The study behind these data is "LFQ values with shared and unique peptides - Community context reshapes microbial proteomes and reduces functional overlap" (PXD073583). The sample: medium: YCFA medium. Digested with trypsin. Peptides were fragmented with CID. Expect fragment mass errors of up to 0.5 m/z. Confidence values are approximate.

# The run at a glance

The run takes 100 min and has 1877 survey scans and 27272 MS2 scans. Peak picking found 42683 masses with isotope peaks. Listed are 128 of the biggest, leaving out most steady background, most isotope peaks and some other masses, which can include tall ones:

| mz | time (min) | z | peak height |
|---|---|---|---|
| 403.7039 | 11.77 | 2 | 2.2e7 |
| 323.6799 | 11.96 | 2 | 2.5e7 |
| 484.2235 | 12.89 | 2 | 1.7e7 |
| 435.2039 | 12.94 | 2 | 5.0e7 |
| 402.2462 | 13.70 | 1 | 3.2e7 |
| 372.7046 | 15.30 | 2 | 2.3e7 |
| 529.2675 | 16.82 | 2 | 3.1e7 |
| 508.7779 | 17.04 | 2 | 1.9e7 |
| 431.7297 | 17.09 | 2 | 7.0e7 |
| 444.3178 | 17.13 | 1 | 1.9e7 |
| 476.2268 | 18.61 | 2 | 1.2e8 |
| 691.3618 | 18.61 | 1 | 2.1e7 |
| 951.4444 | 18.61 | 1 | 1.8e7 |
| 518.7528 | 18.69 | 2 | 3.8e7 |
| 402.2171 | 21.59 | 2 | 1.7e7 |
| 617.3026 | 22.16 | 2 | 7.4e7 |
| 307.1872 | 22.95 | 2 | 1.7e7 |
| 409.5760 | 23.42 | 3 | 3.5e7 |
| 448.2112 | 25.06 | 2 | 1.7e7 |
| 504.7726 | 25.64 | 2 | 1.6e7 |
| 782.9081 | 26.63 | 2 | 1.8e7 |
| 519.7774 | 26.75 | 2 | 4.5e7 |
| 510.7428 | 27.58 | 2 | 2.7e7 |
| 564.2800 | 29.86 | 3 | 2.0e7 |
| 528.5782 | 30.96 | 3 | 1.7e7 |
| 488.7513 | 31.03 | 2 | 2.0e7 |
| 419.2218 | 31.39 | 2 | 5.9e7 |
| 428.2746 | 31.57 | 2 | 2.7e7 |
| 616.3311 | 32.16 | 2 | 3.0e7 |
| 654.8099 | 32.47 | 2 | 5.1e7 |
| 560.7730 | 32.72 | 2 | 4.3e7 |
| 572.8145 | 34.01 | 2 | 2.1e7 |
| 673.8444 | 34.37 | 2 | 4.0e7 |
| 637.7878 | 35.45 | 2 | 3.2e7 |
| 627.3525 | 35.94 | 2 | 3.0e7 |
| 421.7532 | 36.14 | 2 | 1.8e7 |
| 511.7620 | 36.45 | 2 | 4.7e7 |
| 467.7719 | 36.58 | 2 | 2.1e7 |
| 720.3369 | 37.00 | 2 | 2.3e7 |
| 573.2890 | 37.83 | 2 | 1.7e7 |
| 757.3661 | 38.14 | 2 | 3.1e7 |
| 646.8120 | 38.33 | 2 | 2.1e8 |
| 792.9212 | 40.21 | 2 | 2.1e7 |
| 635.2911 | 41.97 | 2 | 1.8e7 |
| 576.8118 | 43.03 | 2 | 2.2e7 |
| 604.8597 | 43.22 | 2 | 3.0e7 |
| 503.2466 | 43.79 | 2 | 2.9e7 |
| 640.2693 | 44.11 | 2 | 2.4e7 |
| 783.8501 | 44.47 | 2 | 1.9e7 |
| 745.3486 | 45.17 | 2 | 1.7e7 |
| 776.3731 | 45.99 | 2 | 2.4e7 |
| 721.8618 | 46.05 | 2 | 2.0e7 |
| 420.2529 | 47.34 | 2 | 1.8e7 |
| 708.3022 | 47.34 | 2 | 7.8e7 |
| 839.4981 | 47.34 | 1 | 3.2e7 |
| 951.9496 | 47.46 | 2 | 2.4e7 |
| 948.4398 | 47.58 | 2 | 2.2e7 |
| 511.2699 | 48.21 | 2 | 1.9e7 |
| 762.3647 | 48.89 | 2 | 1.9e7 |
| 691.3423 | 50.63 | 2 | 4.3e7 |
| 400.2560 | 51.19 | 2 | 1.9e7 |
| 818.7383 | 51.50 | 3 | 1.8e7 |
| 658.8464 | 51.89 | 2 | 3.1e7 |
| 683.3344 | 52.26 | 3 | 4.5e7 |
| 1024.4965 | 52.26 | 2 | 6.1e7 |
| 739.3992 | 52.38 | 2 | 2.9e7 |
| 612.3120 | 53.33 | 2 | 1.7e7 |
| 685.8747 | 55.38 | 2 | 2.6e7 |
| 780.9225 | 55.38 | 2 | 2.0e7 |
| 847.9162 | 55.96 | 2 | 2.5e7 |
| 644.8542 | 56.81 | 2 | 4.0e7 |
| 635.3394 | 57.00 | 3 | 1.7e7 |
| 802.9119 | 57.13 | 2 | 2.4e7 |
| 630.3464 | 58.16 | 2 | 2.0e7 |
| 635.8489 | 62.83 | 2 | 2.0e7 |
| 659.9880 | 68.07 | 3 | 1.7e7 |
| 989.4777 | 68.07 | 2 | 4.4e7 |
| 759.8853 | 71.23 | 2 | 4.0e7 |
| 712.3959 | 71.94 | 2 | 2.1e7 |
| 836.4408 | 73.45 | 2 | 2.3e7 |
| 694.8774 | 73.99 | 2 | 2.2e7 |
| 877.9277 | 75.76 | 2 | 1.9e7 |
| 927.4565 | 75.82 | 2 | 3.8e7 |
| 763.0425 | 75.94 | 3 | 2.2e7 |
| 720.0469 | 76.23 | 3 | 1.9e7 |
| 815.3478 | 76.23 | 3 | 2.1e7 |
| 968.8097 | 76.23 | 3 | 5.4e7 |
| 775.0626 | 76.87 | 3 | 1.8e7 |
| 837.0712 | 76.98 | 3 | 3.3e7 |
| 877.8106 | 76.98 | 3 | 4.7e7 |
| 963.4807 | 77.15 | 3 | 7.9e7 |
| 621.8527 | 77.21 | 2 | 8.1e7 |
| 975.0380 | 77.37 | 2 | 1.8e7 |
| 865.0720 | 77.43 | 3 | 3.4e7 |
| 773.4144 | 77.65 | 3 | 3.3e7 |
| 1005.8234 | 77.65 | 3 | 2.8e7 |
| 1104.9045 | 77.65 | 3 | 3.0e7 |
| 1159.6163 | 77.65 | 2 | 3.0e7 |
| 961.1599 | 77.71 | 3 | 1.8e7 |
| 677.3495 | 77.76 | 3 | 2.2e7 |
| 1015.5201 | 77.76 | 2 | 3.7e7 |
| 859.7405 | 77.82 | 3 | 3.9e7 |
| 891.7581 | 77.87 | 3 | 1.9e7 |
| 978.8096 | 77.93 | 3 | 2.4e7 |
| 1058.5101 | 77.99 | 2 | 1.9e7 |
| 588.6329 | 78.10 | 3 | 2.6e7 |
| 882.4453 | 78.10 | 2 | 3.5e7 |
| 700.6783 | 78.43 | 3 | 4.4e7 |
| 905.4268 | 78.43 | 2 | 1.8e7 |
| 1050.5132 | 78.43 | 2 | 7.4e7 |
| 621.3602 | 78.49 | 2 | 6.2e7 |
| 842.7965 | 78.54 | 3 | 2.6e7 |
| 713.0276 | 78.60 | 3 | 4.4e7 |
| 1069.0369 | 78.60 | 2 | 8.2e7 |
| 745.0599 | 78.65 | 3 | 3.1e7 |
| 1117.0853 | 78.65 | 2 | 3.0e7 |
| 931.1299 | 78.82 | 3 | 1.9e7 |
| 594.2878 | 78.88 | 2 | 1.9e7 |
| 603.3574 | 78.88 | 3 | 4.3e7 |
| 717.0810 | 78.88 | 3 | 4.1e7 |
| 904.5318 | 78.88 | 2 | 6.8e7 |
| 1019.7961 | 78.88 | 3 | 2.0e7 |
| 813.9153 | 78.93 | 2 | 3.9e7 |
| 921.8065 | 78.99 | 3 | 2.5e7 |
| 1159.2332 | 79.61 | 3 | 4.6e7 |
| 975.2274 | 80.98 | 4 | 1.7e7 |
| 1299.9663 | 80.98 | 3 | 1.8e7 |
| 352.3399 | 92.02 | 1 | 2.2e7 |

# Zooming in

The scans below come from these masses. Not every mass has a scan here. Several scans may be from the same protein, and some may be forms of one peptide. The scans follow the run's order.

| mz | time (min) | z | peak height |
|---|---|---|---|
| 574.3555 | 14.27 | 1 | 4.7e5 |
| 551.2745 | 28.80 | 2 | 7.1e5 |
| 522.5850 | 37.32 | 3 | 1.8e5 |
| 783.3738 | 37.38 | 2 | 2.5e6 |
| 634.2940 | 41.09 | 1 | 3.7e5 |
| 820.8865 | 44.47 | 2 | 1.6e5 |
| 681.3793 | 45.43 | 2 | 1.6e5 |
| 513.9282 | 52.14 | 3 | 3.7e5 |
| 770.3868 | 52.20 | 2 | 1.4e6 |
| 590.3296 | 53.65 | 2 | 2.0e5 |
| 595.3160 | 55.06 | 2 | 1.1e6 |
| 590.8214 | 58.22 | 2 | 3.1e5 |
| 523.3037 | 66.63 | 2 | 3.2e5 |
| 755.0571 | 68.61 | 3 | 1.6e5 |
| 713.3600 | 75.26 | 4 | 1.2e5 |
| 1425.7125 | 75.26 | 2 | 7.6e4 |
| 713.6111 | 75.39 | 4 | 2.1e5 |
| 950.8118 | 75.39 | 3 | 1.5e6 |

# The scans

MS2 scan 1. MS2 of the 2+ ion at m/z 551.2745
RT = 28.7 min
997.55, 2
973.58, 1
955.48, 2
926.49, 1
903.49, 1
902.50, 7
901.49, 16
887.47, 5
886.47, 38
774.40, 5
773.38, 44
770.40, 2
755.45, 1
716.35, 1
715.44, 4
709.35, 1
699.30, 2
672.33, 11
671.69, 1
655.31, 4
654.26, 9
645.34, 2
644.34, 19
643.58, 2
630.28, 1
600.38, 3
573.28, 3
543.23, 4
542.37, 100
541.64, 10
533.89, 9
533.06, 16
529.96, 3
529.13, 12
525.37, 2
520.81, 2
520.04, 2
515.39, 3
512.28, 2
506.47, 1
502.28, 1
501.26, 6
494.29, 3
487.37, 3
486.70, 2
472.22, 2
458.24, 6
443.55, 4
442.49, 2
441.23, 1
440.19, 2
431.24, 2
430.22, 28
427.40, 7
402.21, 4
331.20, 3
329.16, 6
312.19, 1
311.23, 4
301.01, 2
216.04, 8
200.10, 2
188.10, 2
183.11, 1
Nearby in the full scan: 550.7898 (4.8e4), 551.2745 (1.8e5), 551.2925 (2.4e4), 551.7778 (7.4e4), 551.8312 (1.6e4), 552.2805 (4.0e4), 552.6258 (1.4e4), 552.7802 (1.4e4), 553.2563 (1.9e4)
Peptide call: NTLEDVPADK, probability 0.99
From: Spore germination protein YaaH (SAMN02745229_01391, A0A1M5XXX9, Butyrivibrio fibrisolvens)
Assignments:
997.55, 2 none
973.58, 1 none
955.48, 2 b9
926.49, 1 none
903.49, 1 none
902.50, 7 none
901.49, 16 none
887.47, 5 y8 isotope
886.47, 38 y8
774.40, 5 y7 isotope
773.38, 44 y7
770.40, 2 none
755.45, 1 none
716.35, 1 none
715.44, 4 none
709.35, 1 none
699.30, 2 none
672.33, 11 b6
671.69, 1 none
655.31, 4 none
654.26, 9 b6-H2O
645.34, 2 y6 isotope
644.34, 19 y6
643.58, 2 none
630.28, 1 none
600.38, 3 none
573.28, 3 b5
543.23, 4 none
542.37, 100 prec-H2O++
541.64, 10 none
533.89, 9 none
533.06, 16 none
529.96, 3 y5 isotope
529.13, 12 y5
525.37, 2 none
520.81, 2 none
520.04, 2 none
515.39, 3 none
512.28, 2 none
506.47, 1 none
502.28, 1 none
501.26, 6 none
494.29, 3 y9++
487.37, 3 none
486.70, 2 none
472.22, 2 none
458.24, 6 b4
443.55, 4 none
442.49, 2 none
441.23, 1 none
440.19, 2 none
431.24, 2 y4 isotope
430.22, 28 y4
427.40, 7 none
402.21, 4 none
331.20, 3 none
329.16, 6 b3
312.19, 1 none
311.23, 4 b3-H2O
301.01, 2 none
216.04, 8 b2
200.10, 2 none
188.10, 2 none
183.11, 1 none

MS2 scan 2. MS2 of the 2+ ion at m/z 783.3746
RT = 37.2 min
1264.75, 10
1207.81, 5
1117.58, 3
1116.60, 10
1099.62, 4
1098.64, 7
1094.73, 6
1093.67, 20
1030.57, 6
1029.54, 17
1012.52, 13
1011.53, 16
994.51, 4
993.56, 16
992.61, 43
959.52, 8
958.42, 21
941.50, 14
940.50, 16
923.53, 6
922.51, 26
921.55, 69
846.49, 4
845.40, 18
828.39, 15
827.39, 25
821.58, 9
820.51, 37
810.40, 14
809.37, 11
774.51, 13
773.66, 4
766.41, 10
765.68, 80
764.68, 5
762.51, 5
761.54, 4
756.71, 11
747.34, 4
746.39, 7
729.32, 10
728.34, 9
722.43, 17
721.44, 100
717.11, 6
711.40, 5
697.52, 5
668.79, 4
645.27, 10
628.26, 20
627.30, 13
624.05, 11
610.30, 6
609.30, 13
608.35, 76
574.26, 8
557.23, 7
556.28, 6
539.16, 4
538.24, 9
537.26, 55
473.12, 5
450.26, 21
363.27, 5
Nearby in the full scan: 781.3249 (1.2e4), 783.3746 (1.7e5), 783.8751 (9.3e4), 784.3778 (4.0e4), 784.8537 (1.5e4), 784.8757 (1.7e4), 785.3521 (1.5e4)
Peptide call: DGEGNTATVLASSTSR, probability 0.99
From: Spore germination protein YaaH (SAMN02745229_01391, A0A1M5XXX9, Butyrivibrio fibrisolvens)
Assignments:
1264.75, 10 y13
1207.81, 5 y12
1117.58, 3 b12 isotope
1116.60, 10 b12
1099.62, 4 none
1098.64, 7 b12-H2O
1094.73, 6 y11 isotope
1093.67, 20 y11
1030.57, 6 b11 isotope
1029.54, 17 b11
1012.52, 13 none
1011.53, 16 b11-H2O
994.51, 4 none
993.56, 16 y10 isotope
992.61, 43 y10
959.52, 8 b10 isotope
958.42, 21 b10
941.50, 14 none
940.50, 16 b10-H2O
923.53, 6 none
922.51, 26 y9 isotope
921.55, 69 y9
846.49, 4 b9 isotope
845.40, 18 b9
828.39, 15 none
827.39, 25 b9-H2O
821.58, 9 y8 isotope
820.51, 37 y8
810.40, 14 none
809.37, 11 none
774.51, 13 prec-H2O++
773.66, 4 none
766.41, 10 none
765.68, 80 none
764.68, 5 none
762.51, 5 none
761.54, 4 none
756.71, 11 none
747.34, 4 b8 isotope
746.39, 7 b8
729.32, 10 b8-NH3
728.34, 9 b8-H2O
722.43, 17 y7 isotope
721.44, 100 y7
717.11, 6 none
711.40, 5 none
697.52, 5 y14++
668.79, 4 none
645.27, 10 b7
628.26, 20 b7-NH3
627.30, 13 b7-H2O
624.05, 11 y13-H2O++
610.30, 6 none
609.30, 13 y6 isotope
608.35, 76 y6
574.26, 8 b6
557.23, 7 b6-NH3
556.28, 6 b6-H2O
539.16, 4 none
538.24, 9 y5 isotope
537.26, 55 y5
473.12, 5 b5
450.26, 21 y4
363.27, 5 y3

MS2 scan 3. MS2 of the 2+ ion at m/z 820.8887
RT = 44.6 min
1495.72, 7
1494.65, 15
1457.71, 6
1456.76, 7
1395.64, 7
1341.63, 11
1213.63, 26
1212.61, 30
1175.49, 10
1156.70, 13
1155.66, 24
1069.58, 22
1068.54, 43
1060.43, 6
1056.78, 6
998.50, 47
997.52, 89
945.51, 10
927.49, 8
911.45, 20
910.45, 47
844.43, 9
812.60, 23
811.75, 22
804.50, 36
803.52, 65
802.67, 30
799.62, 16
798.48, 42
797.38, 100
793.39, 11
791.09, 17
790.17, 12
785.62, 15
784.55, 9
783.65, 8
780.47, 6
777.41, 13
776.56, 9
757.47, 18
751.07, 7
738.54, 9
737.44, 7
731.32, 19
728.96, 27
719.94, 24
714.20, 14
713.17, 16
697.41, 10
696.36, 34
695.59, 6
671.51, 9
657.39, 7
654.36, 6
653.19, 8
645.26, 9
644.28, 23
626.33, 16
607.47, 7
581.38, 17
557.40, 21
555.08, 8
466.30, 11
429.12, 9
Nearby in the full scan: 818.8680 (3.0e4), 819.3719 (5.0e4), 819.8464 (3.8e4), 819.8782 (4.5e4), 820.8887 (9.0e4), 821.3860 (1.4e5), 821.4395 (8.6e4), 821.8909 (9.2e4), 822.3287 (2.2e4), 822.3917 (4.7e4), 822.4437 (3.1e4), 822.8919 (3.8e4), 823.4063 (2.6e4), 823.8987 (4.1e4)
Peptide call: ALDEGSASITDDGYVK, probability 0.99
From: Raffinose/stachyose/melibiose transport system substrate-binding protein (SAMN02745229_00652, A0A1M5TY48, Butyrivibrio fibrisolvens)
Assignments:
1495.72, 7 b15 isotope
1494.65, 15 b15
1457.71, 6 y14 isotope
1456.76, 7 y14
1395.64, 7 b14
1341.63, 11 y13
1213.63, 26 y12 isotope
1212.61, 30 y12
1175.49, 10 b12
1156.70, 13 y11 isotope
1155.66, 24 y11
1069.58, 22 y10 isotope
1068.54, 43 y10
1060.43, 6 b11
1056.78, 6 none
998.50, 47 y9 isotope
997.52, 89 y9
945.51, 10 b10
927.49, 8 b10-H2O
911.45, 20 y8 isotope
910.45, 47 y8
844.43, 9 b9
812.60, 23 none
811.75, 22 prec-H2O++
804.50, 36 none
803.52, 65 none
802.67, 30 none
799.62, 16 none
798.48, 42 y7 isotope
797.38, 100 y7
793.39, 11 none
791.09, 17 none
790.17, 12 none
785.62, 15 y15++
784.55, 9 none
783.65, 8 none
780.47, 6 y7-NH3
777.41, 13 none
776.56, 9 y15-H2O++
757.47, 18 none
751.07, 7 none
738.54, 9 none
737.44, 7 none
731.32, 19 b8
728.96, 27 y14++
719.94, 24 none
714.20, 14 none
713.17, 16 none
697.41, 10 y6 isotope
696.36, 34 y6
695.59, 6 none
671.51, 9 y13++
657.39, 7 none
654.36, 6 none
653.19, 8 none
645.26, 9 b7 isotope
644.28, 23 b7
626.33, 16 b7-H2O
607.47, 7 none
581.38, 17 y5
557.40, 21 none
555.08, 8 none
466.30, 11 y4
429.12, 9 b4

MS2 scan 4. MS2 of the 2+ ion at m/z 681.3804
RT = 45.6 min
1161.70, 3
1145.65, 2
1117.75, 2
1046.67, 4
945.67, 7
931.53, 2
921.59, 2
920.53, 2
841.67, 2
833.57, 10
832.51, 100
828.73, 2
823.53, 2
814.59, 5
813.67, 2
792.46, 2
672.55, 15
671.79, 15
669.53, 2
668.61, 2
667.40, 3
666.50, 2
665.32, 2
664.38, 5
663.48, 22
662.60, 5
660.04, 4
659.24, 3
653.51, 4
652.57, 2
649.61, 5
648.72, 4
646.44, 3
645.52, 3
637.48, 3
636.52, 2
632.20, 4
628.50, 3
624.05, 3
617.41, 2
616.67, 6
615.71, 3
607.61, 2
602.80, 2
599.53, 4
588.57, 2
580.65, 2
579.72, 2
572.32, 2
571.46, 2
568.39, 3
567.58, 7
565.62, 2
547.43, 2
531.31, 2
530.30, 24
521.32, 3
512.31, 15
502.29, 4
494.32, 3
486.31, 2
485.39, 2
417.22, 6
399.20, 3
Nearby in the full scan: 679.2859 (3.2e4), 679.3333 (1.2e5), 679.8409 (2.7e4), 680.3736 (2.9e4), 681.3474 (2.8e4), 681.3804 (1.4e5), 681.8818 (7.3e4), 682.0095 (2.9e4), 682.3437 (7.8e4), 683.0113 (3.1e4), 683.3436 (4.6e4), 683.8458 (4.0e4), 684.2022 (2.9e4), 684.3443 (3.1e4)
Peptide call: LSDTLPTITATTK, probability 0.90
From: Raffinose/stachyose/melibiose transport system substrate-binding protein (SAMN02745229_00652, A0A1M5TY48, Butyrivibrio fibrisolvens)
Assignments:
1161.70, 3 y11
1145.65, 2 none
1117.75, 2 none
1046.67, 4 y10
945.67, 7 y9
931.53, 2 none
921.59, 2 none
920.53, 2 none
841.67, 2 none
833.57, 10 y8 isotope
832.51, 100 y8
828.73, 2 none
823.53, 2 none
814.59, 5 y8-H2O
813.67, 2 none
792.46, 2 none
672.55, 15 prec-H2O++
671.79, 15 none
669.53, 2 none
668.61, 2 none
667.40, 3 none
666.50, 2 none
665.32, 2 none
664.38, 5 none
663.48, 22 none
662.60, 5 none
660.04, 4 none
659.24, 3 none
653.51, 4 none
652.57, 2 none
649.61, 5 none
648.72, 4 none
646.44, 3 none
645.52, 3 none
637.48, 3 none
636.52, 2 none
632.20, 4 none
628.50, 3 none
624.05, 3 none
617.41, 2 y6-NH3
616.67, 6 none
615.71, 3 none
607.61, 2 none
602.80, 2 none
599.53, 4 none
588.57, 2 none
580.65, 2 none
579.72, 2 none
572.32, 2 none
571.46, 2 none
568.39, 3 none
567.58, 7 none
565.62, 2 none
547.43, 2 none
531.31, 2 b5 isotope
530.30, 24 b5
521.32, 3 y5
512.31, 15 b5-H2O
502.29, 4 a5
494.32, 3 none
486.31, 2 none
485.39, 2 none
417.22, 6 b4
399.20, 3 b4-H2O

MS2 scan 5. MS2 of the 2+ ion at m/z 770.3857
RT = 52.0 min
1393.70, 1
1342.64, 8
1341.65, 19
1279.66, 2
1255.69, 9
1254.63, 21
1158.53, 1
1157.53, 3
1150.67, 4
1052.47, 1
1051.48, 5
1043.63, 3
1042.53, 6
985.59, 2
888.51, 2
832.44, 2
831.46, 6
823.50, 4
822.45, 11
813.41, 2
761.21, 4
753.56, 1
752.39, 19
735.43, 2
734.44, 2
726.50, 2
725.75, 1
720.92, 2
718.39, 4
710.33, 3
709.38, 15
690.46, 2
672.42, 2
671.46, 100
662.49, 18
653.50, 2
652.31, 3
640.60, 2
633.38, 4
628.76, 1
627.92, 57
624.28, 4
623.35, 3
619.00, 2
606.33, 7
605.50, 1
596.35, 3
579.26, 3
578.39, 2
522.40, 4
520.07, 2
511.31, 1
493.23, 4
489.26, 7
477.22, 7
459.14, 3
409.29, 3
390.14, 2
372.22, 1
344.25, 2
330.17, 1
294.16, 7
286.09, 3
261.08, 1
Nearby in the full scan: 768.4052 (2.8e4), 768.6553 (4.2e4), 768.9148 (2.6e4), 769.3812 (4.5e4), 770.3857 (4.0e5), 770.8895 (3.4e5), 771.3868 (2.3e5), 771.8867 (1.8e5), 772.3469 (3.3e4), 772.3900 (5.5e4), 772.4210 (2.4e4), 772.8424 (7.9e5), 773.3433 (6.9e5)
Peptide call: VVSPDGYIGYVENK, probability 0.99
From: Spore germination protein YaaH (SAMN02745229_01391, A0A1M5XXX9, Butyrivibrio fibrisolvens)
Assignments:
1393.70, 1 b13
1342.64, 8 y12 isotope
1341.65, 19 y12
1279.66, 2 b12
1255.69, 9 y11 isotope
1254.63, 21 y11
1158.53, 1 y10 isotope
1157.53, 3 y10
1150.67, 4 b11
1052.47, 1 b10 isotope
1051.48, 5 b10
1043.63, 3 y9 isotope
1042.53, 6 y9
985.59, 2 y8
888.51, 2 b9
832.44, 2 b8 isotope
831.46, 6 b8
823.50, 4 y7 isotope
822.45, 11 y7
813.41, 2 b8-H2O
761.21, 4 none
753.56, 1 none
752.39, 19 none
735.43, 2 none
734.44, 2 none
726.50, 2 none
725.75, 1 none
720.92, 2 none
718.39, 4 b7
710.33, 3 y6 isotope
709.38, 15 y6
690.46, 2 a7
672.42, 2 none
671.46, 100 y12++
662.49, 18 y12-H2O++
653.50, 2 y5 isotope
652.31, 3 y5
640.60, 2 none
633.38, 4 none
628.76, 1 none
627.92, 57 y11++
624.28, 4 none
623.35, 3 none
619.00, 2 none
606.33, 7 none
605.50, 1 none
596.35, 3 none
579.26, 3 y10++
578.39, 2 none
522.40, 4 none
520.07, 2 none
511.31, 1 none
493.23, 4 y8++
489.26, 7 y4
477.22, 7 none
459.14, 3 none
409.29, 3 none
390.14, 2 y3
372.22, 1 none
344.25, 2 none
330.17, 1 none
294.16, 7 none
286.09, 3 b3
261.08, 1 none

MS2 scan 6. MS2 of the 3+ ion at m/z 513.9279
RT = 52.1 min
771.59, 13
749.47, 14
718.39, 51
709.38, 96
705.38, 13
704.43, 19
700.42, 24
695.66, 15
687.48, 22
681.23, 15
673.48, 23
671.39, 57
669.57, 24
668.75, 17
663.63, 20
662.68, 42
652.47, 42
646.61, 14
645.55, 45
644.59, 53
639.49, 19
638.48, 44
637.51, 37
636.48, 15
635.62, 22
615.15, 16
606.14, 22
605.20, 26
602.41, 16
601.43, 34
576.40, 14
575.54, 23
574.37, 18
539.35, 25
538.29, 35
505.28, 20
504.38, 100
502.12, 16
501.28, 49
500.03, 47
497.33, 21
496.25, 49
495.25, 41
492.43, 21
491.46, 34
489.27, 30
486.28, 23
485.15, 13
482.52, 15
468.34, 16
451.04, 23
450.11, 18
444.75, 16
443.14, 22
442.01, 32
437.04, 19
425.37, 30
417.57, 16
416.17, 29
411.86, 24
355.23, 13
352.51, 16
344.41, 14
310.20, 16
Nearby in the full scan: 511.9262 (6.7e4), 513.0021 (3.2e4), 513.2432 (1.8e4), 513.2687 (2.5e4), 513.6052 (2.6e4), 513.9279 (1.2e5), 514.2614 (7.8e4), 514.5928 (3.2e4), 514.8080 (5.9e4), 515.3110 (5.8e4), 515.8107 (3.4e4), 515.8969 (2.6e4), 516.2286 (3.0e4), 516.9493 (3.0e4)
The same neutral mass as scan 5, at another charge and at about the same time. Shared peaks include scan 5's b7, y4, y5, y6 and y12++.
Peptide call: VVSPDGYIGYVENK, probability 0.90
From: Spore germination protein YaaH (SAMN02745229_01391, A0A1M5XXX9, Butyrivibrio fibrisolvens)
Assignments:
771.59, 13 none
749.47, 14 none
718.39, 51 b7
709.38, 96 y6
705.38, 13 none
704.43, 19 none
700.42, 24 none
695.66, 15 none
687.48, 22 none
681.23, 15 none
673.48, 23 none
671.39, 57 y12++
669.57, 24 none
668.75, 17 none
663.63, 20 none
662.68, 42 none
652.47, 42 y5
646.61, 14 none
645.55, 45 none
644.59, 53 none
639.49, 19 none
638.48, 44 none
637.51, 37 none
636.48, 15 none
635.62, 22 none
615.15, 16 none
606.14, 22 none
605.20, 26 none
602.41, 16 none
601.43, 34 none
576.40, 14 none
575.54, 23 none
574.37, 18 none
539.35, 25 none
538.29, 35 none
505.28, 20 none
504.38, 100 none
502.12, 16 none
501.28, 49 none
500.03, 47 none
497.33, 21 none
496.25, 49 none
495.25, 41 none
492.43, 21 none
491.46, 34 none
489.27, 30 y4
486.28, 23 none
485.15, 13 none
482.52, 15 none
468.34, 16 none
451.04, 23 none
450.11, 18 none
444.75, 16 b9++
443.14, 22 none
442.01, 32 none
437.04, 19 none
425.37, 30 none
417.57, 16 none
416.17, 29 none
411.86, 24 y7++
355.23, 13 none
352.51, 16 none
344.41, 14 none
310.20, 16 none

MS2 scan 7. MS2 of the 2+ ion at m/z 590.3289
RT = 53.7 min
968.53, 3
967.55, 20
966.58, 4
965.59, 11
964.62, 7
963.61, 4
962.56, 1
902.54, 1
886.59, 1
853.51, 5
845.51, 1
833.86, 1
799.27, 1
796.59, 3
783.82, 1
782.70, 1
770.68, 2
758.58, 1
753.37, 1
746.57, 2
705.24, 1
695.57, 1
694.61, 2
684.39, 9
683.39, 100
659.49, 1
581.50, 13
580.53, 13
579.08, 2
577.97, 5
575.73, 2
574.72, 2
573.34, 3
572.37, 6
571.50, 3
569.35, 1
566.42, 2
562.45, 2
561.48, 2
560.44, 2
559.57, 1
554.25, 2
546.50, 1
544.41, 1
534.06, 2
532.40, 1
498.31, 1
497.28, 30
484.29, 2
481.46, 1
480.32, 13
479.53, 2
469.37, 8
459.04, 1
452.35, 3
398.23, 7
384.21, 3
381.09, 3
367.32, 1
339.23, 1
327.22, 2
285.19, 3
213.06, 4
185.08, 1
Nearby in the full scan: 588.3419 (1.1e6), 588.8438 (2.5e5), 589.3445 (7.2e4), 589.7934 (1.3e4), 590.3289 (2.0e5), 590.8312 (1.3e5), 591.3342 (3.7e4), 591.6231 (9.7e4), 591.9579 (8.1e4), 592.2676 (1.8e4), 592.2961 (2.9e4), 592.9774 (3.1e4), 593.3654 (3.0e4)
Peptide call: LVNGIPFYTR, probability 0.99
From: Spore germination protein YaaH (SAMN02745229_01391, A0A1M5XXX9, Butyrivibrio fibrisolvens)
Assignments:
968.53, 3 y8 isotope
967.55, 20 y8
966.58, 4 none
965.59, 11 none
964.62, 7 none
963.61, 4 none
962.56, 1 none
902.54, 1 none
886.59, 1 none
853.51, 5 y7
845.51, 1 none
833.86, 1 none
799.27, 1 none
796.59, 3 y6
783.82, 1 none
782.70, 1 none
770.68, 2 none
758.58, 1 none
753.37, 1 none
746.57, 2 none
705.24, 1 none
695.57, 1 none
694.61, 2 none
684.39, 9 y5 isotope
683.39, 100 y5
659.49, 1 none
581.50, 13 prec-H2O++
580.53, 13 none
579.08, 2 none
577.97, 5 none
575.73, 2 none
574.72, 2 none
573.34, 3 none
572.37, 6 none
571.50, 3 none
569.35, 1 none
566.42, 2 none
562.45, 2 none
561.48, 2 none
560.44, 2 none
559.57, 1 none
554.25, 2 none
546.50, 1 none
544.41, 1 none
534.06, 2 none
532.40, 1 none
498.31, 1 b5 isotope
497.28, 30 b5
484.29, 2 none
481.46, 1 b5-NH3 isotope
480.32, 13 b5-NH3
479.53, 2 none
469.37, 8 a5
459.04, 1 none
452.35, 3 none
398.23, 7 none
384.21, 3 b4
381.09, 3 none
367.32, 1 none
339.23, 1 none
327.22, 2 none
285.19, 3 none
213.06, 4 b2
185.08, 1 none

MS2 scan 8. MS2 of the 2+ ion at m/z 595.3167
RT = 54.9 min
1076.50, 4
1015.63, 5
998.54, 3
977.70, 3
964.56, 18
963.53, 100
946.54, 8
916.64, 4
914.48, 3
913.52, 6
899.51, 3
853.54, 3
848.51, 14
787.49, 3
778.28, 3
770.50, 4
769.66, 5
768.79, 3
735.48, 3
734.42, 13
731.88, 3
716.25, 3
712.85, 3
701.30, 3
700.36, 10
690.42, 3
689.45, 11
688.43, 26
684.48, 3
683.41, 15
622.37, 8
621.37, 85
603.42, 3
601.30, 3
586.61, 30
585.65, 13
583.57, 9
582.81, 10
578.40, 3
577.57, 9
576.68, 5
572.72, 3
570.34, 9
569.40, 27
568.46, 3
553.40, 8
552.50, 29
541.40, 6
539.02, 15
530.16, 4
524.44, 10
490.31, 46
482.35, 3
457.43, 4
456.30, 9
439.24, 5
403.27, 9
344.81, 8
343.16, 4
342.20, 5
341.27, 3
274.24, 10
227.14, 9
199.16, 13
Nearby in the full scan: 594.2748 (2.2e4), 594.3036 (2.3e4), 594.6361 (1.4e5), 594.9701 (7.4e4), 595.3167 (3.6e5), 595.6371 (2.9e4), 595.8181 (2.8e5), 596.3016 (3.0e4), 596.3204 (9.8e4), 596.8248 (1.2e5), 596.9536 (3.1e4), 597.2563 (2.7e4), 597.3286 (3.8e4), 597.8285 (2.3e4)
Peptide call: LIDNLMSEVR, probability 0.99
From: Spore germination protein YaaH (SAMN02745229_01391, A0A1M5XXX9, Butyrivibrio fibrisolvens)
Assignments:
1076.50, 4 y9
1015.63, 5 b9
998.54, 3 b9-NH3
977.70, 3 none
964.56, 18 y8 isotope
963.53, 100 y8
946.54, 8 y8-NH3
916.64, 4 b8
914.48, 3 none
913.52, 6 none
899.51, 3 b8-NH3
853.54, 3 none
848.51, 14 y7
787.49, 3 b7
778.28, 3 none
770.50, 4 none
769.66, 5 none
768.79, 3 none
735.48, 3 y6 isotope
734.42, 13 y6
731.88, 3 none
716.25, 3 none
712.85, 3 none
701.30, 3 b6 isotope
700.36, 10 b6
690.42, 3 none
689.45, 11 none
688.43, 26 none
684.48, 3 b6-NH3 isotope
683.41, 15 b6-NH3
622.37, 8 y5 isotope
621.37, 85 y5
603.42, 3 y5-H2O
601.30, 3 none
586.61, 30 prec-H2O++
585.65, 13 none
583.57, 9 none
582.81, 10 none
578.40, 3 none
577.57, 9 none
576.68, 5 none
572.72, 3 none
570.34, 9 b5 isotope
569.40, 27 b5
568.46, 3 none
553.40, 8 none
552.50, 29 none
541.40, 6 a5
539.02, 15 y9++
530.16, 4 none
524.44, 10 none
490.31, 46 y4
482.35, 3 y8++
457.43, 4 none
456.30, 9 b4
439.24, 5 b4-NH3
403.27, 9 y3
344.81, 8 none
343.16, 4 none
342.20, 5 b3
341.27, 3 none
274.24, 10 y2
227.14, 9 b2
199.16, 13 a2

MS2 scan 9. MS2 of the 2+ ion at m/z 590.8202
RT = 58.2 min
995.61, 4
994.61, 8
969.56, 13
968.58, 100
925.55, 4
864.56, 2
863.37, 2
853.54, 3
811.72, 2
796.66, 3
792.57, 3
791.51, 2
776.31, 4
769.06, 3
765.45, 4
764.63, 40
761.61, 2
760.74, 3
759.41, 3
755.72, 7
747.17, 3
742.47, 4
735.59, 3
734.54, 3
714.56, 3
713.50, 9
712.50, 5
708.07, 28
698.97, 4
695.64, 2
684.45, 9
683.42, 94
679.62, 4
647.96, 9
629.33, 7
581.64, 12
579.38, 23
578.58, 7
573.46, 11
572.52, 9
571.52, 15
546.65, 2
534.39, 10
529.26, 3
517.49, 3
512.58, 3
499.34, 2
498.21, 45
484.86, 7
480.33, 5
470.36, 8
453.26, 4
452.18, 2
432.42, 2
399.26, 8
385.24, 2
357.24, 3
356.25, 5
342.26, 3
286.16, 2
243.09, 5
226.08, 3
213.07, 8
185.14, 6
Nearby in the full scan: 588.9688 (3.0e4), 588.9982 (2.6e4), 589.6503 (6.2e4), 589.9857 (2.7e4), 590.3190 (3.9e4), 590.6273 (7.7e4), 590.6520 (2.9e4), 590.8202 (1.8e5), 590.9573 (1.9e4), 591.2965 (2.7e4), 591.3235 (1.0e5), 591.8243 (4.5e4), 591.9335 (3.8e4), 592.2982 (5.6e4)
Against scan 7, this peptide measures about 0.98 Da heavier. Shared peaks include that scan's b2, y5 and y7.
Peptide call: LVN(+0.98)GIPFYTR, probability 0.99
From: Spore germination protein YaaH (SAMN02745229_01391, A0A1M5XXX9, Butyrivibrio fibrisolvens)
Assignments:
995.61, 4 none
994.61, 8 none
969.56, 13 y8 isotope
968.58, 100 y8
925.55, 4 none
864.56, 2 none
863.37, 2 none
853.54, 3 y7
811.72, 2 none
796.66, 3 none
792.57, 3 none
791.51, 2 none
776.31, 4 none
769.06, 3 none
765.45, 4 none
764.63, 40 none
761.61, 2 none
760.74, 3 none
759.41, 3 none
755.72, 7 none
747.17, 3 none
742.47, 4 b7
735.59, 3 none
734.54, 3 none
714.56, 3 none
713.50, 9 none
712.50, 5 none
708.07, 28 none
698.97, 4 none
695.64, 2 none
684.45, 9 y5 isotope
683.42, 94 y5
679.62, 4 none
647.96, 9 none
629.33, 7 none
581.64, 12 prec-H2O++
579.38, 23 none
578.58, 7 none
573.46, 11 none
572.52, 9 none
571.52, 15 none
546.65, 2 none
534.39, 10 y9++
529.26, 3 none
517.49, 3 none
512.58, 3 none
499.34, 2 b5 isotope
498.21, 45 b5
484.86, 7 none
480.33, 5 b5-H2O
470.36, 8 none
453.26, 4 none
452.18, 2 none
432.42, 2 none
399.26, 8 none
385.24, 2 b4
357.24, 3 none
356.25, 5 none
342.26, 3 none
286.16, 2 none
243.09, 5 none
226.08, 3 none
213.07, 8 b2
185.14, 6 a2

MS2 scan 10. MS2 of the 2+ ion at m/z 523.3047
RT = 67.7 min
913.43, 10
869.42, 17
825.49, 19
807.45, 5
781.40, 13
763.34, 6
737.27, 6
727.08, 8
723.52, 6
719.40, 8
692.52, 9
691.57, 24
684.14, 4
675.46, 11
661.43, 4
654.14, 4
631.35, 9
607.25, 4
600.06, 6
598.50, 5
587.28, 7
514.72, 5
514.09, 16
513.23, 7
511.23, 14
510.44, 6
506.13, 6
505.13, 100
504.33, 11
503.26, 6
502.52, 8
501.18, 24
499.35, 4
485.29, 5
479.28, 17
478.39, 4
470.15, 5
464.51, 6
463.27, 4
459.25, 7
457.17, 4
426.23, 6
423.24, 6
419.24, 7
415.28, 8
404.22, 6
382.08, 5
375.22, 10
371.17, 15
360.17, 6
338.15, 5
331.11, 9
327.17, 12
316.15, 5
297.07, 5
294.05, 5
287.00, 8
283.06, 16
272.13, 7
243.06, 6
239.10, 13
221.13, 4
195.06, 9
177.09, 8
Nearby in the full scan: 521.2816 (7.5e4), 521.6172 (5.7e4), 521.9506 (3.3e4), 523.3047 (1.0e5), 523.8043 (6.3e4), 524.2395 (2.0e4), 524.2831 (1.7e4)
Peptide call: none found

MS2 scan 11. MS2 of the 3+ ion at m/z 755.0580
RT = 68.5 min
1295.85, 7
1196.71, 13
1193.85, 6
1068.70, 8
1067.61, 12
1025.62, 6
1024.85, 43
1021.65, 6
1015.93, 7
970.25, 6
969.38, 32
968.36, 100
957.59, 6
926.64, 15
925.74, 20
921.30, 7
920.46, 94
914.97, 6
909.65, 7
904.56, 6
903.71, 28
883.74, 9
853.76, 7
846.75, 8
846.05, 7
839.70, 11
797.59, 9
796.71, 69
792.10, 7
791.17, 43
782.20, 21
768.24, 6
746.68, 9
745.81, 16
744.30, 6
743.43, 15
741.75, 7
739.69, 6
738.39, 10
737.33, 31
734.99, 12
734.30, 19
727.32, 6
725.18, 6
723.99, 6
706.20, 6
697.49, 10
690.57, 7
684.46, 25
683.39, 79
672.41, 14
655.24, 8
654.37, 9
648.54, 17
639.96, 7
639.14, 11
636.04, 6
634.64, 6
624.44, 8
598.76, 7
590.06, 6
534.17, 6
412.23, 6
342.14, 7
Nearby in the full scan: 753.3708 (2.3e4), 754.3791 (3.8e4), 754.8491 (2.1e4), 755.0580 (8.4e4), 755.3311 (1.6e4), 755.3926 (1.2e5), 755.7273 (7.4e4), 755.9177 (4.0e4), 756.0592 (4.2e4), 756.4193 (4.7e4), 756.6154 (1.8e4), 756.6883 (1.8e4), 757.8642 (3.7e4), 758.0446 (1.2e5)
Peptide call: NTLEDVPADKLVN(+0.98)GIPFYTR, probability 0.95
From: Spore germination protein YaaH (SAMN02745229_01391, A0A1M5XXX9, Butyrivibrio fibrisolvens)
Assignments:
1295.85, 7 b12
1196.71, 13 b11
1193.85, 6 none
1068.70, 8 y9 isotope
1067.61, 12 y9
1025.62, 6 none
1024.85, 43 y18++
1021.65, 6 none
1015.93, 7 none
970.25, 6 none
969.38, 32 none
968.36, 100 y17++
957.59, 6 none
926.64, 15 none
925.74, 20 none
921.30, 7 none
920.46, 94 none
914.97, 6 none
909.65, 7 none
904.56, 6 none
903.71, 28 y16++
883.74, 9 none
853.76, 7 none
846.75, 8 none
846.05, 7 y15++
839.70, 11 b16++
797.59, 9 none
796.71, 69 y14++
792.10, 7 none
791.17, 43 b15++
782.20, 21 b15-H2O++
768.24, 6 none
746.68, 9 none
745.81, 16 none
744.30, 6 none
743.43, 15 none
741.75, 7 none
739.69, 6 none
738.39, 10 none
737.33, 31 none
734.99, 12 none
734.30, 19 b14++
727.32, 6 none
725.18, 6 none
723.99, 6 none
706.20, 6 none
697.49, 10 none
690.57, 7 none
684.46, 25 y5 isotope
683.39, 79 y5
672.41, 14 b6
655.24, 8 none
654.37, 9 b6-H2O
648.54, 17 b12++
639.96, 7 none
639.14, 11 none
636.04, 6 none
634.64, 6 none
624.44, 8 none
598.76, 7 none
590.06, 6 none
534.17, 6 none
412.23, 6 none
342.14, 7 none

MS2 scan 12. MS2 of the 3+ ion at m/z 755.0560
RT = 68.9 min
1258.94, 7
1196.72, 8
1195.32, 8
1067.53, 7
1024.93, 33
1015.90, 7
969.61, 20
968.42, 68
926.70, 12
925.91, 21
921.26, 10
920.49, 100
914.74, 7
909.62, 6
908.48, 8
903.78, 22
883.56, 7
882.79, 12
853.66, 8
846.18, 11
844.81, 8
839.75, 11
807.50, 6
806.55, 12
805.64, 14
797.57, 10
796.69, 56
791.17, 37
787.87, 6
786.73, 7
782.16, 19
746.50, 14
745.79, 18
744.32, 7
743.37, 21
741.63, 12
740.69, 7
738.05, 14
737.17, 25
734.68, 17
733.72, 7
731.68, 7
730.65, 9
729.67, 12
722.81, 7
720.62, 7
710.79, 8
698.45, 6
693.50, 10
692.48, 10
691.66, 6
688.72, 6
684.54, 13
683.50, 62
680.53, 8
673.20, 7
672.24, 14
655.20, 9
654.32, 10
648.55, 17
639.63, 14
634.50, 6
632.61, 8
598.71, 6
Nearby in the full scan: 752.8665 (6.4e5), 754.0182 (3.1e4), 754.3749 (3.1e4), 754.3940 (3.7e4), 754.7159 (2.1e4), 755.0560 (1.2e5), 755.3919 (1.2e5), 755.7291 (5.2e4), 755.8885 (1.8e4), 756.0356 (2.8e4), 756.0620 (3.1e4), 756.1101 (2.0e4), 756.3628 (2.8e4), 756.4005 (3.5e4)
Same precursor as scan 11 and at about the same time. The peaks in common include that scan's b14++, b15++, b16++, y5, y9, y15++, y16++ and y18++.
Peptide call: NTLEDVPADKLVN(+0.98)GIPFYTR, probability 0.80
From: Spore germination protein YaaH (SAMN02745229_01391, A0A1M5XXX9, Butyrivibrio fibrisolvens), if the peptide is right
Assignments:
1258.94, 7 none
1196.72, 8 b11
1195.32, 8 none
1067.53, 7 y9
1024.93, 33 y18++
1015.90, 7 none
969.61, 20 y8 isotope
968.42, 68 y8
926.70, 12 none
925.91, 21 none
921.26, 10 none
920.49, 100 none
914.74, 7 none
909.62, 6 none
908.48, 8 none
903.78, 22 y16++
883.56, 7 none
882.79, 12 none
853.66, 8 y7
846.18, 11 y15++
844.81, 8 none
839.75, 11 b16++
807.50, 6 none
806.55, 12 none
805.64, 14 none
797.57, 10 none
796.69, 56 y14++ or y6
791.17, 37 b15++
787.87, 6 none
786.73, 7 none
782.16, 19 b15-H2O++
746.50, 14 none
745.79, 18 none
744.32, 7 none
743.37, 21 none
741.63, 12 none
740.69, 7 none
738.05, 14 none
737.17, 25 none
734.68, 17 b14++
733.72, 7 none
731.68, 7 none
730.65, 9 none
729.67, 12 none
722.81, 7 none
720.62, 7 none
710.79, 8 none
698.45, 6 none
693.50, 10 none
692.48, 10 none
691.66, 6 none
688.72, 6 none
684.54, 13 y5 isotope
683.50, 62 y5
680.53, 8 none
673.20, 7 b6 isotope
672.24, 14 b6
655.20, 9 none
654.32, 10 b6-H2O
648.55, 17 b12++
639.63, 14 none
634.50, 6 none
632.61, 8 none
598.71, 6 none

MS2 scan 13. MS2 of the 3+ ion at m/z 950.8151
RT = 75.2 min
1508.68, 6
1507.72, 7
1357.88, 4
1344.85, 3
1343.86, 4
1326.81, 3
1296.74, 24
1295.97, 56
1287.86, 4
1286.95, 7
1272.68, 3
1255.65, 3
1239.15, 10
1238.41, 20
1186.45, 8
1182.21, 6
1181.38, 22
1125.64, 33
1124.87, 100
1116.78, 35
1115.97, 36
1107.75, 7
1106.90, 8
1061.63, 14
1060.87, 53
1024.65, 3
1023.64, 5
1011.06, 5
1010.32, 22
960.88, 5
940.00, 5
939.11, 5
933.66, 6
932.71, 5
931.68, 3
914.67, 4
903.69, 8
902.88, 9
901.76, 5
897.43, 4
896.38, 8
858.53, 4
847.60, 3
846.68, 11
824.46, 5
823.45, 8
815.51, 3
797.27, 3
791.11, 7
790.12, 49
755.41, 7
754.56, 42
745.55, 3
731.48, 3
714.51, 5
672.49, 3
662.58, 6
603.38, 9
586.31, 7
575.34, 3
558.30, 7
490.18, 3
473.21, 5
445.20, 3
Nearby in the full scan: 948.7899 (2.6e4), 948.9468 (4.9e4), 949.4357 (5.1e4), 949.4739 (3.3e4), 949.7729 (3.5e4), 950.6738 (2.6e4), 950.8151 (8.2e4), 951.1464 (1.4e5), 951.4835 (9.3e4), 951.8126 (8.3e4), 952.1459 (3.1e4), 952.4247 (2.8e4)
Peptide call: FLDNIQTVDLLAPSHYAEPEYTSVK, probability 0.99
From: Spore germination protein YaaH (SAMN02745229_01391, A0A1M5XXX9, Butyrivibrio fibrisolvens)
Assignments:
1508.68, 6 y13 isotope
1507.72, 7 y13
1357.88, 4 none
1344.85, 3 none
1343.86, 4 none
1326.81, 3 none
1296.74, 24 none
1295.97, 56 y23++
1287.86, 4 none
1286.95, 7 none
1272.68, 3 b11
1255.65, 3 b11-NH3
1239.15, 10 none
1238.41, 20 y22++
1186.45, 8 y10
1182.21, 6 none
1181.38, 22 y21++
1125.64, 33 none
1124.87, 100 y20++
1116.78, 35 none
1115.97, 36 none
1107.75, 7 none
1106.90, 8 none
1061.63, 14 none
1060.87, 53 y19++
1024.65, 3 y9 isotope
1023.64, 5 y9
1011.06, 5 none
1010.32, 22 y18++
960.88, 5 none
940.00, 5 none
939.11, 5 none
933.66, 6 none
932.71, 5 none
931.68, 3 b8
914.67, 4 none
903.69, 8 none
902.88, 9 y16++
901.76, 5 none
897.43, 4 none
896.38, 8 none
858.53, 4 none
847.60, 3 none
846.68, 11 y15++
824.46, 5 y7 isotope
823.45, 8 y7
815.51, 3 b7-NH3
797.27, 3 none
791.11, 7 none
790.12, 49 y14++
755.41, 7 none
754.56, 42 y13++
745.55, 3 none
731.48, 3 b6
714.51, 5 none
672.49, 3 b12++
662.58, 6 none
603.38, 9 b5
586.31, 7 b5-NH3
575.34, 3 none
558.30, 7 none
490.18, 3 b4
473.21, 5 b4-NH3
445.20, 3 none

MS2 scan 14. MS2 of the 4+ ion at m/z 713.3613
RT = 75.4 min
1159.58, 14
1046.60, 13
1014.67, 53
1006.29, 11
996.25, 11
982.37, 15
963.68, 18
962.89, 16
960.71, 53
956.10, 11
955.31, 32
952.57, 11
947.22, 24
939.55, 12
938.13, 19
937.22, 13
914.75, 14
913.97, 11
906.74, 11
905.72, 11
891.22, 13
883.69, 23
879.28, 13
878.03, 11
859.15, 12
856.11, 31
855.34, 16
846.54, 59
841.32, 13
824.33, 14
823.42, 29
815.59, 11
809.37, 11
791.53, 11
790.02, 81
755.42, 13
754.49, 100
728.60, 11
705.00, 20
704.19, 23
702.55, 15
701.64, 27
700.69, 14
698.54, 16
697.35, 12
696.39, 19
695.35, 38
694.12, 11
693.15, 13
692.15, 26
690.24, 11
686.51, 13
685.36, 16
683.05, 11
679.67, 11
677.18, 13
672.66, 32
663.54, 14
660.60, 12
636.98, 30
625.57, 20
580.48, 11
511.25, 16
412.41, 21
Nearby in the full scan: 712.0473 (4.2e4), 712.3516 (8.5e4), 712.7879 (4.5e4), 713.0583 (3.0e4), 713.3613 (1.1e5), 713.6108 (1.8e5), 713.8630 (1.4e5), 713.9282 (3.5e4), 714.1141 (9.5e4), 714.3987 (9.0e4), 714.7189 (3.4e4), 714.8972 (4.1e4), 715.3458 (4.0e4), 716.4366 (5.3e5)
Same neutral mass as scan 13, in a different charge state and at about the same time. The peaks in common include scan 13's b12++, y7, y13++, y14++ and y15++.
Peptide call: FLDNIQTVDLLAPSHYAEPEYTSVK, probability 0.90
From: Spore germination protein YaaH (SAMN02745229_01391, A0A1M5XXX9, Butyrivibrio fibrisolvens)
Assignments:
1159.58, 14 b10
1046.60, 13 b9
1014.67, 53 b18++
1006.29, 11 none
996.25, 11 none
982.37, 15 none
963.68, 18 none
962.89, 16 none
960.71, 53 y17++
956.10, 11 none
955.31, 32 none
952.57, 11 y8
947.22, 24 none
939.55, 12 none
938.13, 19 none
937.22, 13 none
914.75, 14 b16++
913.97, 11 none
906.74, 11 none
905.72, 11 none
891.22, 13 none
883.69, 23 none
879.28, 13 none
878.03, 11 none
859.15, 12 none
856.11, 31 none
855.34, 16 none
846.54, 59 y15++
841.32, 13 none
824.33, 14 y7 isotope
823.42, 29 y7
815.59, 11 none
809.37, 11 none
791.53, 11 none
790.02, 81 y14++
755.42, 13 none
754.49, 100 y13++
728.60, 11 none
705.00, 20 none
704.19, 23 none
702.55, 15 none
701.64, 27 none
700.69, 14 none
698.54, 16 none
697.35, 12 none
696.39, 19 none
695.35, 38 none
694.12, 11 none
693.15, 13 none
692.15, 26 none
690.24, 11 none
686.51, 13 none
685.36, 16 none
683.05, 11 none
679.67, 11 none
677.18, 13 none
672.66, 32 b12++
663.54, 14 none
660.60, 12 none
636.98, 30 b11++
625.57, 20 none
580.48, 11 none
511.25, 16 none
412.41, 21 y7++

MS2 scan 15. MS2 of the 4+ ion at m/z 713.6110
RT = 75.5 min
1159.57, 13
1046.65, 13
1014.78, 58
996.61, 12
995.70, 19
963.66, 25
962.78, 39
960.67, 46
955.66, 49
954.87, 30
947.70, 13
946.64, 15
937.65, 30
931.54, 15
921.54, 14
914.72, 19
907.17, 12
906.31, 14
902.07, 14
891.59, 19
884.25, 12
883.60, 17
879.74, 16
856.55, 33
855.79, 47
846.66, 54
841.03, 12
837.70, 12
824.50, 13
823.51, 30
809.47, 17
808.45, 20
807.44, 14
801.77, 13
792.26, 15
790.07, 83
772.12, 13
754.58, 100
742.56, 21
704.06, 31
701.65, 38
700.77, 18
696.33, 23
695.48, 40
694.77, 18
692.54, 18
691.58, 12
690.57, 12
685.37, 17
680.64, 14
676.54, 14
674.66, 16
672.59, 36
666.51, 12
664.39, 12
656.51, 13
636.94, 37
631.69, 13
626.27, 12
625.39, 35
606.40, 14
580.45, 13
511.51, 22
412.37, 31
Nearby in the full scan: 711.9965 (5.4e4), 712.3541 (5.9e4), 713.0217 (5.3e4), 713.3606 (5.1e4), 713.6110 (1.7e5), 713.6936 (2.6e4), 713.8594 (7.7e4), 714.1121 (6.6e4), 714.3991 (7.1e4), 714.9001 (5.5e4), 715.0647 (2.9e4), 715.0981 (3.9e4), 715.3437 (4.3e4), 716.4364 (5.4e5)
Peptide call: FLDNIQTVDLLAPSHYAEPEYTSVK via the M+1 peak, probability 0.90
From: Spore germination protein YaaH (SAMN02745229_01391, A0A1M5XXX9, Butyrivibrio fibrisolvens)
Assignments:
1159.57, 13 b10
1046.65, 13 b9
1014.78, 58 b18++
996.61, 12 none
995.70, 19 none
963.66, 25 none
962.78, 39 none
960.67, 46 y17++
955.66, 49 none
954.87, 30 none
947.70, 13 none
946.64, 15 none
937.65, 30 none
931.54, 15 b8
921.54, 14 none
914.72, 19 b16++
907.17, 12 none
906.31, 14 none
902.07, 14 none
891.59, 19 none
884.25, 12 none
883.60, 17 none
879.74, 16 none
856.55, 33 none
855.79, 47 none
846.66, 54 y15++
841.03, 12 none
837.70, 12 none
824.50, 13 y7 isotope
823.51, 30 y7
809.47, 17 none
808.45, 20 none
807.44, 14 none
801.77, 13 none
792.26, 15 none
790.07, 83 y14++
772.12, 13 none
754.58, 100 y13++
742.56, 21 none
704.06, 31 none
701.65, 38 none
700.77, 18 none
696.33, 23 none
695.48, 40 none
694.77, 18 none
692.54, 18 none
691.58, 12 none
690.57, 12 none
685.37, 17 none
680.64, 14 none
676.54, 14 none
674.66, 16 none
672.59, 36 b12++
666.51, 12 none
664.39, 12 none
656.51, 13 none
636.94, 37 none
631.69, 13 none
626.27, 12 none
625.39, 35 none
606.40, 14 none
580.45, 13 none
511.51, 22 none
412.37, 31 y7++

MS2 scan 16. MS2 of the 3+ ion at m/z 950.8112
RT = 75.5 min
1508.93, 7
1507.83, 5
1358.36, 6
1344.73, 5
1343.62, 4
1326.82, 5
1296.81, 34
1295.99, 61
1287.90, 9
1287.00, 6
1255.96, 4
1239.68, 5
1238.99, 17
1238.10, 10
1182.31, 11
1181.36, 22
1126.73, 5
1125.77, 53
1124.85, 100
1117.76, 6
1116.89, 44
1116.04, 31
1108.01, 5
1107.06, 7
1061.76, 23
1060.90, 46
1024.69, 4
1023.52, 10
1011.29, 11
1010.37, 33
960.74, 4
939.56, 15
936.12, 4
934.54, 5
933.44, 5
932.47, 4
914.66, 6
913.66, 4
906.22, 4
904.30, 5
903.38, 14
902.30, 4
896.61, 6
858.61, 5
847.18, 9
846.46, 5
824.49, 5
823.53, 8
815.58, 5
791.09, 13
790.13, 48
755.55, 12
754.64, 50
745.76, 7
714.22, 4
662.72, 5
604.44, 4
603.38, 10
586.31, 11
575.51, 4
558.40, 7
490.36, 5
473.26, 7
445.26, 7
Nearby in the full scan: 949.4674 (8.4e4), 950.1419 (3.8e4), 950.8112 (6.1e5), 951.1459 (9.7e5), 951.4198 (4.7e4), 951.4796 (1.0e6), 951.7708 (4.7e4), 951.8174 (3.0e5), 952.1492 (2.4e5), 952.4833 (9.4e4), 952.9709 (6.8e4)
Same neutral mass as scan 14, in a different charge state and at about the same time. Shared peaks include that scan's y7, y13++, y14++, y15++ and y17++.
Peptide call: FLDNIQTVDLLAPSHYAEPEYTSVK, probability 0.99
From: Spore germination protein YaaH (SAMN02745229_01391, A0A1M5XXX9, Butyrivibrio fibrisolvens)
Assignments:
1508.93, 7 none
1507.83, 5 y13
1358.36, 6 none
1344.73, 5 none
1343.62, 4 none
1326.82, 5 none
1296.81, 34 none
1295.99, 61 y23++
1287.90, 9 none
1287.00, 6 none
1255.96, 4 none
1239.68, 5 none
1238.99, 17 none
1238.10, 10 y22++
1182.31, 11 none
1181.36, 22 y21++
1126.73, 5 none
1125.77, 53 none
1124.85, 100 y20++
1117.76, 6 none
1116.89, 44 none
1116.04, 31 none
1108.01, 5 none
1107.06, 7 none
1061.76, 23 none
1060.90, 46 y19++
1024.69, 4 y9 isotope
1023.52, 10 y9
1011.29, 11 none
1010.37, 33 y18++
960.74, 4 y17++
939.56, 15 none
936.12, 4 none
934.54, 5 none
933.44, 5 none
932.47, 4 none
914.66, 6 none
913.66, 4 none
906.22, 4 none
904.30, 5 none
903.38, 14 y16++ or a8
902.30, 4 none
896.61, 6 none
858.61, 5 none
847.18, 9 none
846.46, 5 y15++
824.49, 5 y7 isotope
823.53, 8 y7
815.58, 5 none
791.09, 13 none
790.13, 48 y14++
755.55, 12 none
754.64, 50 y13++
745.76, 7 none
714.22, 4 none
662.72, 5 none
604.44, 4 b5 isotope
603.38, 10 b5
586.31, 11 b5-NH3
575.51, 4 none
558.40, 7 none
490.36, 5 b4
473.26, 7 b4-NH3
445.26, 7 none

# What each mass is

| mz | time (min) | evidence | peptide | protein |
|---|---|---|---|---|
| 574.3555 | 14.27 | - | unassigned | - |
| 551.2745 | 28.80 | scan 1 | NTLEDVPADK | Spore germination protein YaaH (A0A1M5XXX9) |
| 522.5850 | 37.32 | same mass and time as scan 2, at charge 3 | DGEGNTATVLASSTSR | Spore germination protein YaaH (A0A1M5XXX9) |
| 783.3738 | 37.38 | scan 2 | DGEGNTATVLASSTSR | Spore germination protein YaaH (A0A1M5XXX9) |
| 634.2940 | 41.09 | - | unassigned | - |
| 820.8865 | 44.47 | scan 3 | ALDEGSASITDDGYVK | Raffinose/stachyose/melibiose transport system substrate-binding protein (A0A1M5TY48) |
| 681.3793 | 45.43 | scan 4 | LSDTLPTITATTK | Raffinose/stachyose/melibiose transport system substrate-binding protein (A0A1M5TY48) |
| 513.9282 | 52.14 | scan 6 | VVSPDGYIGYVENK | Spore germination protein YaaH (A0A1M5XXX9) |
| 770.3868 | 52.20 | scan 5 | VVSPDGYIGYVENK | Spore germination protein YaaH (A0A1M5XXX9) |
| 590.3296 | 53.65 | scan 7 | LVNGIPFYTR | Spore germination protein YaaH (A0A1M5XXX9) |
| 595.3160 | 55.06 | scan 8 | LIDNLMSEVR | Spore germination protein YaaH (A0A1M5XXX9) |
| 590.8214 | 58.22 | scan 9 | LVN(+0.98)GIPFYTR | Spore germination protein YaaH (A0A1M5XXX9) |
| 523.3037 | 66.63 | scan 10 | unassigned | - |
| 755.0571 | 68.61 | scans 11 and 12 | NTLEDVPADKLVN(+0.98)GIPFYTR | Spore germination protein YaaH (A0A1M5XXX9) |
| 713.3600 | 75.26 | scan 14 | FLDNIQTVDLLAPSHYAEPEYTSVK | Spore germination protein YaaH (A0A1M5XXX9) |
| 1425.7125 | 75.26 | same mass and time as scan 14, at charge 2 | FLDNIQTVDLLAPSHYAEPEYTSVK | Spore germination protein YaaH (A0A1M5XXX9) |
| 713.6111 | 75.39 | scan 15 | FLDNIQTVDLLAPSHYAEPEYTSVK via the M+1 peak | Spore germination protein YaaH (A0A1M5XXX9) |
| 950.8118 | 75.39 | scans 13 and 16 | FLDNIQTVDLLAPSHYAEPEYTSVK | Spore germination protein YaaH (A0A1M5XXX9) |

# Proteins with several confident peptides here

- Scans 1, 2, 5, 6, 7, 8, 9, 11, 13, 14, 15 and 16: 7 peptides of Spore germination protein YaaH (SAMN02745229_01391, A0A1M5XXX9, Butyrivibrio fibrisolvens). These scans cover residues 212-250, 331-346, 349-358 and 460-479 of its 578 residues. Scan 12 may belong here too.
- Scans 3 and 4: 2 peptides of Raffinose/stachyose/melibiose transport system substrate-binding protein (SAMN02745229_00652, A0A1M5TY48, Butyrivibrio fibrisolvens). These scans cover residues 239-254 and 394-406 of its 446 residues.